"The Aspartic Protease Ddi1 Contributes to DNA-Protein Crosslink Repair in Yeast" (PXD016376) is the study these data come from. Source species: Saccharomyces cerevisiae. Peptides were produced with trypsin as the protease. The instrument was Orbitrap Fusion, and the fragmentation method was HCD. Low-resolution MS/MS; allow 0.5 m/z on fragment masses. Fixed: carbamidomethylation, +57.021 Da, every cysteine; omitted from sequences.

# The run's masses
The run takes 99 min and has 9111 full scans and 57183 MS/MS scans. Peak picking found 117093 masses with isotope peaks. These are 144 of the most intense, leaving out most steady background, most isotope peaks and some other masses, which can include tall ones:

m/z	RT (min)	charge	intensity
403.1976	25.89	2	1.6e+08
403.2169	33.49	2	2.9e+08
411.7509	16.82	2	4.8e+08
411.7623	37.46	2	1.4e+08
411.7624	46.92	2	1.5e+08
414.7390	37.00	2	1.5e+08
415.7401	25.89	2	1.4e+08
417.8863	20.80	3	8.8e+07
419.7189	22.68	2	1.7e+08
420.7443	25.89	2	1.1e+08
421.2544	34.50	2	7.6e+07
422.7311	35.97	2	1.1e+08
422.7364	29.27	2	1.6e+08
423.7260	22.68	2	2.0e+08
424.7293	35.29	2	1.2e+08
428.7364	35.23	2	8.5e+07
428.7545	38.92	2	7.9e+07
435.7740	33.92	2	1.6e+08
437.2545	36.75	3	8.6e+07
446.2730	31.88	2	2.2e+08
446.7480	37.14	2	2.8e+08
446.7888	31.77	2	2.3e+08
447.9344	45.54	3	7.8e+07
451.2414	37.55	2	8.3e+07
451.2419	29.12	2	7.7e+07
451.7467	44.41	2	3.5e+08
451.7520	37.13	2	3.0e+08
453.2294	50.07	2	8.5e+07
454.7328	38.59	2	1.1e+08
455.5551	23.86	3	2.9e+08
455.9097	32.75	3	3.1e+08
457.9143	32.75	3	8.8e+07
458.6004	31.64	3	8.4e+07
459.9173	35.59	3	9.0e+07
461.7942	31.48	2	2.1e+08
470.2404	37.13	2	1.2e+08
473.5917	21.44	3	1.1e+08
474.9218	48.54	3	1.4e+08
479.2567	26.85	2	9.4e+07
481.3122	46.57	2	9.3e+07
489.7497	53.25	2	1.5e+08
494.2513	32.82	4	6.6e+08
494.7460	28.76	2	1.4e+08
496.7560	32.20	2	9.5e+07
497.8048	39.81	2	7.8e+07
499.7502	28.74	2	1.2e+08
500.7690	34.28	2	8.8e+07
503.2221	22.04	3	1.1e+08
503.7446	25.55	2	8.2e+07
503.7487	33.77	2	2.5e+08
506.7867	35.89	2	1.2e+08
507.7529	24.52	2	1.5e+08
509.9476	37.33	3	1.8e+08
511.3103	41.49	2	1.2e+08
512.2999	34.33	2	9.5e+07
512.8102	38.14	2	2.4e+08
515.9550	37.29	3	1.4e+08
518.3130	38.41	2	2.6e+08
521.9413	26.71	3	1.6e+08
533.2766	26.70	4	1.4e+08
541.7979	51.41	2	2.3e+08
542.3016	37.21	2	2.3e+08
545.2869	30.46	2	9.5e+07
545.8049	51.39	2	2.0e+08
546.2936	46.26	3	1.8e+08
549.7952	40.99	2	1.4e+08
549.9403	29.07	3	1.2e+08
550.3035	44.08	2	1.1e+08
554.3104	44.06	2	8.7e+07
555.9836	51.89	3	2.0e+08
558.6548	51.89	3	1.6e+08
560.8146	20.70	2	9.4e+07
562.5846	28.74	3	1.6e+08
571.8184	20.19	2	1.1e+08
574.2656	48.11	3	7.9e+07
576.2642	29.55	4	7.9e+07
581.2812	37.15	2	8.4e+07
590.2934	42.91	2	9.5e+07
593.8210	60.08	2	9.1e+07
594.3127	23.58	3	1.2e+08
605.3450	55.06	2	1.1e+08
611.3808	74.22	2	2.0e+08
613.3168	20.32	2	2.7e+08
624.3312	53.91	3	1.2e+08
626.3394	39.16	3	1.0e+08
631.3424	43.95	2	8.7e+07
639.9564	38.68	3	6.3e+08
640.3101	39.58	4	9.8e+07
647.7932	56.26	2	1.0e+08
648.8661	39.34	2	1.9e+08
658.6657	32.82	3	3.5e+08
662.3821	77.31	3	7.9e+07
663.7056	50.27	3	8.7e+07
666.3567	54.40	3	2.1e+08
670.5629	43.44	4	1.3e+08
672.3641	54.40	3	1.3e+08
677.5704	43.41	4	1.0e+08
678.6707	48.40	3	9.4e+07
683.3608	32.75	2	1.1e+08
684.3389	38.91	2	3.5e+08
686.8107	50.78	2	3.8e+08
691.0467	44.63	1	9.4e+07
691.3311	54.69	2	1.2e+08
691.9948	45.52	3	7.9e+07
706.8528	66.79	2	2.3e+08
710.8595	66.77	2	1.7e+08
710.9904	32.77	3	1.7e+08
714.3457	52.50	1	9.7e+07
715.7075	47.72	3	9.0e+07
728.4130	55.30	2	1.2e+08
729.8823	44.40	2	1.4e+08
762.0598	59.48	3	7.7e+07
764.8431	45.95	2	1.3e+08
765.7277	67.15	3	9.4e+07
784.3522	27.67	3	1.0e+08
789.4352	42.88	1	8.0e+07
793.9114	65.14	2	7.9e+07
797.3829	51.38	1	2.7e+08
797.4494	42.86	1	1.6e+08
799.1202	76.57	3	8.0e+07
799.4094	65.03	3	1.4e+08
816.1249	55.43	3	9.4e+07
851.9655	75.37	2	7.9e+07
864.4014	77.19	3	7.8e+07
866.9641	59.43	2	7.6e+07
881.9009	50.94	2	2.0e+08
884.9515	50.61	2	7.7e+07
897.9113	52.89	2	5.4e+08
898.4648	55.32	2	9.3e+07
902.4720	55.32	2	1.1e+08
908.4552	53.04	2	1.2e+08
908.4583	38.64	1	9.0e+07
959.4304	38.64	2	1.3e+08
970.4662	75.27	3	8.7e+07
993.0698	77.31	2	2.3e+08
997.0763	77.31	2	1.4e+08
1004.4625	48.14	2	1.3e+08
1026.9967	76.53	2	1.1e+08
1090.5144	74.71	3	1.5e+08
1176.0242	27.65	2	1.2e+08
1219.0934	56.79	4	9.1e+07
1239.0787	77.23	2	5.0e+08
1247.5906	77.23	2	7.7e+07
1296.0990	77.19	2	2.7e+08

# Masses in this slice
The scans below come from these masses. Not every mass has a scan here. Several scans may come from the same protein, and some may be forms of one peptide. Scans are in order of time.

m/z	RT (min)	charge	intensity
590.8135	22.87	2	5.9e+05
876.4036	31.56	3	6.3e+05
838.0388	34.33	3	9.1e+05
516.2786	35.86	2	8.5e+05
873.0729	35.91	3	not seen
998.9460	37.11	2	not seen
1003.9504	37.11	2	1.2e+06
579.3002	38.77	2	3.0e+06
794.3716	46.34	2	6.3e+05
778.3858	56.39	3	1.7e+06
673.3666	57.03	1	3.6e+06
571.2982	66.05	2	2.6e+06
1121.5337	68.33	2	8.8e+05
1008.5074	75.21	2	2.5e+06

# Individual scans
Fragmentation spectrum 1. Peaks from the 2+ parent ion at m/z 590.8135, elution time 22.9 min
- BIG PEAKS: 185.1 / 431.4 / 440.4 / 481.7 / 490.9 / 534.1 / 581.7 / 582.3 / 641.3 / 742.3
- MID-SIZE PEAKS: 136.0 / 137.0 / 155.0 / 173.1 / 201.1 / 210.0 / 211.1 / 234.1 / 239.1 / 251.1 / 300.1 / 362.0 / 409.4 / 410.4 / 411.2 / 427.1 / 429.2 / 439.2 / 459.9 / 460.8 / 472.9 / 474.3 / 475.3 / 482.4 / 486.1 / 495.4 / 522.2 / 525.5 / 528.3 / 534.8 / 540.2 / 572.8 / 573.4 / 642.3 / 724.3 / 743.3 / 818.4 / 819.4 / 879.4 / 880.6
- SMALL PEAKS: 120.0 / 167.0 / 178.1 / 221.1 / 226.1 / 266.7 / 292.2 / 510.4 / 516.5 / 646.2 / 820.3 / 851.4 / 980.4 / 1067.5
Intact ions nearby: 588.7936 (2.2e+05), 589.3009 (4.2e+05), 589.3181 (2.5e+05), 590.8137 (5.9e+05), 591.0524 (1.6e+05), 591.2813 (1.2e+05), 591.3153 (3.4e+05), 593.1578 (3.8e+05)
Top hit: ISTHTLVEDR[Label:13C(6)15N(4)], very high
From: Cell division control protein 10 (CDC10, P25342)
Identified fragments: [(167.0, "y1-H2O"), (173.1, "a2"), (185.1, "y1"), (201.1, "b2"), (300.1, "y2"), (411.2, "a4 or y3-H2O"), (429.2, "y3"), (439.2, "b4"), (440.4, "y7(2+)"), (490.9, "y8(2+)"), (522.2, "b5-H2O"), (528.3, "y4"), (534.1, "y9(2+)"), (540.2, "b5"), (581.7, "parent-H2O(2+)"), (641.3, "y5"), (642.3, "y5+i"), (742.3, "y6"), (743.3, "y6+i"), (879.4, "y7"), (880.6, "y7+i"), (980.4, "y8"), (1067.5, "y9")]

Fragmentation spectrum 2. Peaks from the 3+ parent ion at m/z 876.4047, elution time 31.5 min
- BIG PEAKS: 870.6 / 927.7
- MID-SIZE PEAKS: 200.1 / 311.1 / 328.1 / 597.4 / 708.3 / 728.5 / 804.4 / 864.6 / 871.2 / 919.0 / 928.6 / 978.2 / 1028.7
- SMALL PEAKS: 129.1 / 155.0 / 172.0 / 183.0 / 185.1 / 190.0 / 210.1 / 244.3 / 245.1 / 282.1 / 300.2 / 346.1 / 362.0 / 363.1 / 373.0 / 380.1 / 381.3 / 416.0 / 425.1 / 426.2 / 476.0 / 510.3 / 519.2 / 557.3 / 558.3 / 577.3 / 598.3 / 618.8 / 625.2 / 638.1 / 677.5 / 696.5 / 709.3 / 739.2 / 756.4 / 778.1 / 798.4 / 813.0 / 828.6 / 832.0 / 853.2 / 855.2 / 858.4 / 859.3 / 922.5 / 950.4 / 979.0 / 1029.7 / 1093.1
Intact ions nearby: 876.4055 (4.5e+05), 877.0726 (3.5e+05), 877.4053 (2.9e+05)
Top hit: QAQDETTPTTVTSSDDNKPTFSEK, very high
From: Putative flavin carrier protein 3 (FLC3, P53121)
Identified fragments: [(129.1, "y1-H2O"), (172.0, "a2"), (183.0, "b2-NH3"), (200.1, "b2"), (300.2, "a3"), (311.1, "b3-NH3"), (328.1, "b3"), (346.1, "y3-NH3"), (425.1, "b4-H2O"), (426.2, "b4-NH3"), (476.0, "y8(2+)"), (510.3, "y4"), (519.2, "y14(3+)"), (618.8, "y17(3+)"), (708.3, "y6"), (728.5, "y13(2+)"), (756.4, "b7-H2O"), (778.1, "y14(2+)"), (828.6, "y15(2+)"), (853.2, "b8-H2O"), (870.6, "parent-H2O(3+)"), (871.2, "b8"), (927.7, "y17(2+)"), (950.4, "y8"), (978.2, "y18(2+)"), (1028.7, "y19(2+)"), (1093.1, "y20(2+)")]

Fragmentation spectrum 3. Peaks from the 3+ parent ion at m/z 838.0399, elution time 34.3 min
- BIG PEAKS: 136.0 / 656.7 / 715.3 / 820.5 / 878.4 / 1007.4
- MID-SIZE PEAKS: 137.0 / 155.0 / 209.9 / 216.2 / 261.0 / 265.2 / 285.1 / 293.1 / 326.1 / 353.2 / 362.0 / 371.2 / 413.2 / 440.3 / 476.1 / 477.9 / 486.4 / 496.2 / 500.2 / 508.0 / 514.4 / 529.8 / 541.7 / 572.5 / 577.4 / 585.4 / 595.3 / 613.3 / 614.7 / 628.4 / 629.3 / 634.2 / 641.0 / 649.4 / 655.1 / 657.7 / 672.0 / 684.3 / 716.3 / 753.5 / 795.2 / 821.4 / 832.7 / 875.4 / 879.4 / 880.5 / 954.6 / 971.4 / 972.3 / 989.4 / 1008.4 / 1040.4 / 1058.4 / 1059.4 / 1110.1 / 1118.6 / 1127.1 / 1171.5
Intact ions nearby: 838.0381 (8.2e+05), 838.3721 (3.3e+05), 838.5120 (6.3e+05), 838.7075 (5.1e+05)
Top hit: AGMETAR[Label:13C(6)15N(4)]DESLGNYEYSNTSGNK[Label:13C(6)15N(2)], very high
From: Protein HBT1 (HBT1, Q07653)
Identified fragments: [(136.0, "imm(Y)"), (155.0, "y1"), (326.1, "y3"), (371.2, "b4-H2O"), (413.2, "y4"), (486.4, "b9(2+)"), (496.2, "y5-H2O"), (514.4, "y5"), (529.8, "b10(2+)"), (577.4, "b11-H2O(2+)"), (614.7, "b12(2+)"), (628.4, "y6"), (629.3, "y6+i"), (672.0, "b13(2+)"), (715.3, "y7"), (716.3, "y7+i"), (753.5, "b14(2+)"), (878.4, "y8"), (879.4, "y8+i"), (971.4, "b9"), (972.3, "b9+i"), (989.4, "y9-H2O"), (1007.4, "y9"), (1008.4, "y9+i"), (1040.4, "b10-H2O"), (1058.4, "b10"), (1059.4, "b10+i"), (1127.1, "y20(2+)"), (1171.5, "b11")]

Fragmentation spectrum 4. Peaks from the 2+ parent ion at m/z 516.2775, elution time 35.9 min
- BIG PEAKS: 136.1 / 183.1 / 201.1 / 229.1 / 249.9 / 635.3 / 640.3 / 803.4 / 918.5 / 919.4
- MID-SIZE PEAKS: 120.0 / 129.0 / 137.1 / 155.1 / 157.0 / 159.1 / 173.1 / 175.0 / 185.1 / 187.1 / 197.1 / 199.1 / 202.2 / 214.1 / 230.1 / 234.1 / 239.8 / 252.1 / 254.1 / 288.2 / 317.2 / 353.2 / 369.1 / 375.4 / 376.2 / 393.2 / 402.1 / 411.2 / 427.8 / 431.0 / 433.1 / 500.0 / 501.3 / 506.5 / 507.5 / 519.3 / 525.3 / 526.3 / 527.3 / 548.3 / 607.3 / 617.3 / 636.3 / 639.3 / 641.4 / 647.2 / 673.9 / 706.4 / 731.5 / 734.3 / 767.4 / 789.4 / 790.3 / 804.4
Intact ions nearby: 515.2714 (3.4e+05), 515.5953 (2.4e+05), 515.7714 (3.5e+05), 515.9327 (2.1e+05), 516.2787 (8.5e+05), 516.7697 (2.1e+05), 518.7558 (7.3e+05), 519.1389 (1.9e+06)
Top hit: LDYDATVVK[Label:13C(6)15N(2)], very high
From: Protein SIP5 (SIP5, P40210)
Identified fragments: [(136.1, "imm(Y)"), (155.1, "y1"), (201.1, "a2"), (229.1, "b2"), (254.1, "y2"), (353.2, "y3"), (507.5, "parent-H2O(2+)"), (525.3, "y5"), (640.3, "y6"), (641.4, "y6+i"), (803.4, "y7"), (804.4, "y7+i"), (918.5, "y8")]

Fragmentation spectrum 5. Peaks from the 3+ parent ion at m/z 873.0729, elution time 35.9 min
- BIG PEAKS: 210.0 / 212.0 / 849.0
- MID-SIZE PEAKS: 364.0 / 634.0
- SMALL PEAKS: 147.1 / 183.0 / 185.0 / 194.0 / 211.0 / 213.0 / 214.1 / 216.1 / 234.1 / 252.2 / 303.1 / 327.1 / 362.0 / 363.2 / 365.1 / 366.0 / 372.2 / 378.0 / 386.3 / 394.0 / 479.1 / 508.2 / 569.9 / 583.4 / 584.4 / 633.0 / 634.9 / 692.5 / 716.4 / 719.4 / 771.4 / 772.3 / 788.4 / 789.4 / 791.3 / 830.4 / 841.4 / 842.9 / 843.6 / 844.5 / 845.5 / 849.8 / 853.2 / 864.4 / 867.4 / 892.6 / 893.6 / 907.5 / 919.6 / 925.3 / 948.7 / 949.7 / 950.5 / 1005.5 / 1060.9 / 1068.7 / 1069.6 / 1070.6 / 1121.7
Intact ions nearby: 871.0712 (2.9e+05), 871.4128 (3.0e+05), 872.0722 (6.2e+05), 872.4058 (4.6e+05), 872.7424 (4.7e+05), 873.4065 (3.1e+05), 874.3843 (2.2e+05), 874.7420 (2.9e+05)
Top hit: DFTNNPETGTTGNVDTTGRM[Oxidation]GAKSK picked at isotope +2, moderate
From: Protein HBT1 (HBT1, Q07653), if the peptide is right
Identified fragments: [(147.1, "y1"), (234.1, "y2"), (364.0, "b3"), (365.1, "b3+i"), (634.0, "y12(2+)"), (719.4, "y14(2+)"), (849.0, "y17(2+)"), (919.6, "b8"), (1069.6, "y21(2+)")]

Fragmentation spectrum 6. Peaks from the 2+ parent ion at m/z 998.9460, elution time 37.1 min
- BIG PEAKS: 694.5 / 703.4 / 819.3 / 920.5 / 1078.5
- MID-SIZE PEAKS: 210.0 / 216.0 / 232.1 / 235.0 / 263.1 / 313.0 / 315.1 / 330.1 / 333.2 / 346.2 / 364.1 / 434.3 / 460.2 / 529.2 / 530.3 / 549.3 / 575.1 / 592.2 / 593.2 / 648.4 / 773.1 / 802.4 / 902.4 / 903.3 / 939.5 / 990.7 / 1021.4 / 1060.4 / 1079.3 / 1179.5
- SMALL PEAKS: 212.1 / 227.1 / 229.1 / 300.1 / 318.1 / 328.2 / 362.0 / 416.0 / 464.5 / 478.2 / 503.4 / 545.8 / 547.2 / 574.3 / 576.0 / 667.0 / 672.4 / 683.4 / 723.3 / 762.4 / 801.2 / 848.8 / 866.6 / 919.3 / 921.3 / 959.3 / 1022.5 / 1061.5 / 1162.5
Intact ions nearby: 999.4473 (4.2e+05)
Top hit: DFTNNPETGTTGNVDTTGR, very high
From: Protein HBT1 (HBT1, Q07653)
Identified fragments: [(232.1, "y2"), (235.0, "a2"), (263.1, "b2"), (333.2, "y3"), (346.2, "b3-H2O"), (364.1, "b3"), (434.3, "y4"), (460.2, "b4-H2O"), (478.2, "b4"), (549.3, "y5"), (575.1, "b5-NH3"), (576.0, "b5-NH3+i"), (592.2, "b5"), (648.4, "y6"), (703.4, "y14(2+)"), (762.4, "y7"), (802.4, "y8-NH3"), (819.3, "y8"), (902.4, "b8-NH3 or y9-H2O"), (919.3, "b8"), (920.5, "y9"), (959.3, "b9-NH3"), (1021.4, "y10"), (1022.5, "y10+i"), (1060.4, "y11-H2O or b10-NH3"), (1078.5, "y11"), (1079.3, "y11+i"), (1162.5, "y12-NH3"), (1179.5, "y12")]

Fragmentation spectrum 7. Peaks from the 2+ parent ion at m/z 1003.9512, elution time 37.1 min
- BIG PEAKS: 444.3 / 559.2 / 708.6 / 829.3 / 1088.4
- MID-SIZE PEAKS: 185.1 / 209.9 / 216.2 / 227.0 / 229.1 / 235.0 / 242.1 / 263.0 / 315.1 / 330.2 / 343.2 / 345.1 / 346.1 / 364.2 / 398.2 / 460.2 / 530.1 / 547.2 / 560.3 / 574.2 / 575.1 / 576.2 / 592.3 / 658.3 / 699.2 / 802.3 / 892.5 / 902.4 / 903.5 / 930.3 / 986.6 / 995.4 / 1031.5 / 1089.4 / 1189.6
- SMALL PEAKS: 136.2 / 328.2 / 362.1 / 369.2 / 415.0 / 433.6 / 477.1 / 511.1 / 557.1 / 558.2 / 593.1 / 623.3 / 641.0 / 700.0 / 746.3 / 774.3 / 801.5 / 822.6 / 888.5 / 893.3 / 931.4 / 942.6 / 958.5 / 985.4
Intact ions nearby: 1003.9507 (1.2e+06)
Against scan 6, this peptide measures about 10.01 Da heavier. Shared peaks include that scan's b2, b3 and b5. Moved by the same mass: that scan's y2 to 242.1, y3 to 343.2, y4 to 444.3, y5 to 559.2, y6 to 658.3.
Top hit: DFTNNPETGTTGNVDTTGR[Label:13C(6)15N(4)], very high
From: Protein HBT1 (HBT1, Q07653)
Identified fragments: [(185.1, "y1"), (235.0, "a2"), (242.1, "y2"), (263.0, "b2"), (343.2, "y3"), (346.1, "b3-H2O"), (364.2, "b3"), (444.3, "y4"), (460.2, "b4-H2O"), (559.2, "y5"), (560.3, "y5+i"), (574.2, "b5-H2O"), (575.1, "b5-NH3"), (576.2, "b5-NH3+i"), (592.3, "b5"), (593.1, "b5+i"), (658.3, "y6"), (708.6, "y14(2+)"), (822.6, "y16(2+)"), (829.3, "y8"), (902.4, "b8-NH3"), (903.5, "b8-NH3+i"), (930.3, "y9"), (931.4, "y9+i"), (1031.5, "y10"), (1088.4, "y11"), (1089.4, "y11+i"), (1189.6, "y12")]

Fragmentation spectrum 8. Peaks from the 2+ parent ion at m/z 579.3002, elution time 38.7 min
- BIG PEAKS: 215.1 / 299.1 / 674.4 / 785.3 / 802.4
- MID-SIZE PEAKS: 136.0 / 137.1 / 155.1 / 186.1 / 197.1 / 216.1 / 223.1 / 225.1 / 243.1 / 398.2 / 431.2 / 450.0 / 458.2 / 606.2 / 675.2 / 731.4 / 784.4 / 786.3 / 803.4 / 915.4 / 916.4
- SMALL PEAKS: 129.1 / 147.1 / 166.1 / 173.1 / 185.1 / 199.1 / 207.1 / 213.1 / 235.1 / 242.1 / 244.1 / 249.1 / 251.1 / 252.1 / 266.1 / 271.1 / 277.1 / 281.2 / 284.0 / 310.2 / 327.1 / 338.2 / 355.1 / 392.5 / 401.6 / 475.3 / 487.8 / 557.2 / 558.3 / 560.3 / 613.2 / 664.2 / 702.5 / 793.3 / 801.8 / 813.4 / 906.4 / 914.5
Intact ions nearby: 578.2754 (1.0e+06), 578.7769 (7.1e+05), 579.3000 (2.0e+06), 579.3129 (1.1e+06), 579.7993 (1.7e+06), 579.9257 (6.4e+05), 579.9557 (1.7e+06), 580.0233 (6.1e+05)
Top hit: ELIQNEFEK[Label:13C(6)15N(2)], very high
From: Cell division control protein 10 (CDC10, P25342)
Identified fragments: [(155.1, "y1"), (215.1, "a2"), (225.1, "b2-H2O"), (243.1, "b2"), (266.1, "y2-H2O"), (284.0, "y2"), (338.2, "b3-H2O"), (401.6, "y6(2+)"), (431.2, "y3"), (458.2, "y7(2+)"), (560.3, "y4"), (674.4, "y5"), (675.2, "y5+i"), (785.3, "y6-NH3"), (786.3, "y6-NH3+i"), (802.4, "y6"), (803.4, "y6+i"), (915.4, "y7"), (916.4, "y7+i")]

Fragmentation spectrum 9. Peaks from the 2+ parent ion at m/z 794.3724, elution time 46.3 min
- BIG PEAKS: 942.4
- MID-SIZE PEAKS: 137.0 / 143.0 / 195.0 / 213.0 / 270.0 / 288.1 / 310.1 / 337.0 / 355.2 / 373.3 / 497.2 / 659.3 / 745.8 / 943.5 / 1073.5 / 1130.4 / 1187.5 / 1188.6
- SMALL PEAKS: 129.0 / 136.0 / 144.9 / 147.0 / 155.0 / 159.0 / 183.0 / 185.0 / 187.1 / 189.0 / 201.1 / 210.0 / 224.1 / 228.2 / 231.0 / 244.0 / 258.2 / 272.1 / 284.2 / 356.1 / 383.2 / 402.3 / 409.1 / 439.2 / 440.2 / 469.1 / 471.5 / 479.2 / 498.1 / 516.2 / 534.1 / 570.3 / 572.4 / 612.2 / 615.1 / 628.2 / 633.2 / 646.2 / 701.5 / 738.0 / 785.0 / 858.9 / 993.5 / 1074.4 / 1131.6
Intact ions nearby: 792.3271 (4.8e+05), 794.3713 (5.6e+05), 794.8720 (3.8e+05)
Top hit: ETGIGGMPADSYVYK, very high
From: Protein SIP5 (SIP5, P40210)
Identified fragments: [(129.0, "y1-H2O"), (136.0, "imm(Y)"), (147.0, "y1"), (213.0, "b2-H2O"), (231.0, "b2"), (270.0, "b3-H2O"), (288.1, "b3"), (310.1, "y2"), (373.3, "a4"), (383.2, "b4-H2O"), (409.1, "y3"), (440.2, "b5-H2O"), (497.2, "b6-H2O"), (498.1, "b6-H2O+i"), (572.4, "y4"), (628.2, "b7-H2O"), (646.2, "b7"), (659.3, "y5"), (942.4, "y8"), (943.5, "y8+i"), (1073.5, "y9"), (1074.4, "y9+i"), (1130.4, "y10"), (1131.6, "y10+i"), (1187.5, "y11"), (1188.6, "y11+i")]

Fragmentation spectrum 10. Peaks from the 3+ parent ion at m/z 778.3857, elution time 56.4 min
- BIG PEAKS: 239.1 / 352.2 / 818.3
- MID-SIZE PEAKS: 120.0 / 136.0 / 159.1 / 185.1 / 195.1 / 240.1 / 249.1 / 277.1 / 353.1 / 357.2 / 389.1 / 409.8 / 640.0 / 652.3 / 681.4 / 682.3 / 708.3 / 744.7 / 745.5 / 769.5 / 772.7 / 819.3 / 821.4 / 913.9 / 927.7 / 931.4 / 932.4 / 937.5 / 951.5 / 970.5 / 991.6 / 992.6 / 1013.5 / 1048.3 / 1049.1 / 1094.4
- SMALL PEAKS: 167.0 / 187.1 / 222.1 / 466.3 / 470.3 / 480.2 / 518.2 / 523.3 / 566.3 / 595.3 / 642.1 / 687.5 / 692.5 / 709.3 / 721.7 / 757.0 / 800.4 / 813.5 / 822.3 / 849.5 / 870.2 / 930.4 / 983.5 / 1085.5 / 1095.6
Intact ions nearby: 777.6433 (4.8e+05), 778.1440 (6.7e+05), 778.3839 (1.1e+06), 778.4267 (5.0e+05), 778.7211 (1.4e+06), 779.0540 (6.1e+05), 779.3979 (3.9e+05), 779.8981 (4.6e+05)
Top hit: THLQDLIETTSYIHYEGFR[Label:13C(6)15N(4)], very high
From: Cell division control protein 10 (CDC10, P25342)
Identified fragments: [(120.0, "imm(F)"), (136.0, "imm(Y)"), (167.0, "y1-H2O or y2(2+)"), (185.1, "y1"), (195.1, "y3(2+)"), (239.1, "b2"), (352.2, "b3"), (353.1, "b3+i"), (389.1, "y3"), (409.8, "y6(2+)"), (466.3, "y7(2+)"), (480.2, "b4"), (518.2, "y4"), (595.3, "b5"), (642.1, "y10(2+)"), (681.4, "y5"), (682.3, "y5+i"), (692.5, "y11(2+)"), (708.3, "b6"), (757.0, "y12(2+)"), (772.7, "parent-H2O(3+)"), (813.5, "y13(2+)"), (818.3, "y6"), (819.3, "y6+i"), (821.4, "b7"), (870.2, "y14(2+)"), (927.7, "y15(2+)"), (931.4, "y7"), (991.6, "y16(2+)"), (1048.3, "y17(2+)"), (1094.4, "y8"), (1095.6, "y8+i")]

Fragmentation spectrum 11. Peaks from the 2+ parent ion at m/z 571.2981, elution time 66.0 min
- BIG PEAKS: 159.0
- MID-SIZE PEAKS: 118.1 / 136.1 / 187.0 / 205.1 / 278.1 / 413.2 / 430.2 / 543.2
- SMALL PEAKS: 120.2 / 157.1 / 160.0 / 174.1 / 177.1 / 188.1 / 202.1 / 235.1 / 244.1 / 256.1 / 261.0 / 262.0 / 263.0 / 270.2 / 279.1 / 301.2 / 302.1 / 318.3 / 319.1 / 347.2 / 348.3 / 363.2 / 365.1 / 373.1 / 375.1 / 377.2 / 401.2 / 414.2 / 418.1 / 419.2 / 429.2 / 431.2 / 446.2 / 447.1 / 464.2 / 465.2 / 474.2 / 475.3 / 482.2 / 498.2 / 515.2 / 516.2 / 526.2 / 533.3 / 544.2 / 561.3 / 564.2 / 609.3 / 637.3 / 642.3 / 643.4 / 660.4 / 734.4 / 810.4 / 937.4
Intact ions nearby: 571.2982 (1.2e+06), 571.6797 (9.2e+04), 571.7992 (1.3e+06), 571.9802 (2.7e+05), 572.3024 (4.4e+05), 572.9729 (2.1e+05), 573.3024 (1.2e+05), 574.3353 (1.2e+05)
Top hit: SVGFGLVYNSV, very high
From: Small ribosomal subunit protein eS24A (RPS24A, P0CX31)
Identified fragments: [(118.1, "y1"), (120.2, "imm(F)"), (136.1, "imm(Y)"), (159.0, "a2"), (187.0, "b2"), (205.1, "y2"), (244.1, "b3"), (301.2, "y3-H2O"), (319.1, "y3"), (363.2, "a4"), (373.1, "b4-H2O"), (430.2, "b5-H2O"), (431.2, "b5-H2O+i"), (464.2, "y4-H2O"), (482.2, "y4"), (533.3, "a6"), (543.2, "b6-H2O"), (544.2, "b6-H2O+i"), (561.3, "b6"), (564.2, "y5-NH3"), (642.3, "b7-H2O"), (643.4, "b7-H2O+i"), (660.4, "b7"), (734.4, "y7-NH3")]

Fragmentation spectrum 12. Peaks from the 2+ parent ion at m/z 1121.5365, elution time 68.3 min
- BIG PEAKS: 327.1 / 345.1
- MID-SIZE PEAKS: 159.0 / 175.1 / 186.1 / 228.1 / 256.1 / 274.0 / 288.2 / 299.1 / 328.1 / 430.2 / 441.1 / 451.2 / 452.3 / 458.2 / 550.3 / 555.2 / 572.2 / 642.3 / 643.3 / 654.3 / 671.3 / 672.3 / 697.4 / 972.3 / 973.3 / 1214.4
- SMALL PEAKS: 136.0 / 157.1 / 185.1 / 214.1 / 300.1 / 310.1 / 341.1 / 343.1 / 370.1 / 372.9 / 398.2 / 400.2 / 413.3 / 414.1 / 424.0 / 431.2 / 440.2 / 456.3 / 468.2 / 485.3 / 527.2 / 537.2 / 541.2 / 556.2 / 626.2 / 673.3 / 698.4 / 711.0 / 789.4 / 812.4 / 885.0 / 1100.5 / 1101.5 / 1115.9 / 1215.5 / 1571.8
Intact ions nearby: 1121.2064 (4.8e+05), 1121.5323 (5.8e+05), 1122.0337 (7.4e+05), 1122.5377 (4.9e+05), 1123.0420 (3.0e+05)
Top hit: WSAINVEDINQCDFVYLR, very high
From: Cell division control protein 10 (CDC10, P25342)
Identified fragments: [(136.0, "imm(Y)"), (157.1, "y1-H2O"), (175.1, "y1"), (256.1, "b2-H2O"), (274.0, "b2"), (288.2, "y2"), (327.1, "b3-H2O"), (345.1, "b3"), (430.2, "a4"), (440.2, "b4-H2O"), (451.2, "y3"), (458.2, "b4"), (550.3, "y4"), (555.2, "b5-NH3"), (556.2, "b5-NH3+i"), (572.2, "b5"), (654.3, "b6-NH3"), (671.3, "b6"), (697.4, "y5"), (698.4, "y5+i"), (812.4, "y6"), (972.3, "y7"), (1100.5, "y8"), (1214.4, "y9"), (1215.5, "y9+i"), (1571.8, "y12")]

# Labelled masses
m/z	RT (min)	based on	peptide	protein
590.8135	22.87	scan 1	ISTHTLVEDR[Label:13C(6)15N(4)]	CDC10
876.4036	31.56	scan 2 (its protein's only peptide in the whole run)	QAQDETTPTTVTSSDDNKPTFSEK	FLC3 (rests on one peptide)
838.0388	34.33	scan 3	AGMETAR[Label:13C(6)15N(4)]DESLGNYEYSNTSGNK[Label:13C(6)15N(2)]	HBT1
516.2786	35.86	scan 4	LDYDATVVK[Label:13C(6)15N(2)]	SIP5
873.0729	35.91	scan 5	DFTNNPETGTTGNVDTTGRM[Oxidation]GAKSK picked at isotope +2 (uncertain)	HBT1, if the peptide is right
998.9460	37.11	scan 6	DFTNNPETGTTGNVDTTGR	HBT1
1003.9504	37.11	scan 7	DFTNNPETGTTGNVDTTGR[Label:13C(6)15N(4)]	HBT1
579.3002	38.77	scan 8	ELIQNEFEK[Label:13C(6)15N(2)]	CDC10
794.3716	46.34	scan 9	ETGIGGMPADSYVYK	SIP5
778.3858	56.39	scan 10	THLQDLIETTSYIHYEGFR[Label:13C(6)15N(4)]	CDC10
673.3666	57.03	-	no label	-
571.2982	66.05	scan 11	SVGFGLVYNSV	RPS24A
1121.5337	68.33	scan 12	WSAINVEDINQCDFVYLR	CDC10
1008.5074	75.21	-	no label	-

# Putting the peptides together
- Scans 1, 8, 10 and 12: 4 peptides of Cell division control protein 10 (CDC10, P25342). These scans cover residues 79-88, 194-202, 255-272 and 278-296 of its 322 residues.
- Scans 3, 6 and 7: 2 peptides of Protein HBT1 (HBT1, Q07653). These scans cover residues 679-701 and 741-759 of its 1046 residues. Scan 5 may belong here too.
- Scans 4 and 9: 2 peptides of Protein SIP5 (SIP5, P40210). These scans cover residues 116-124 and 355-369 of its 489 residues.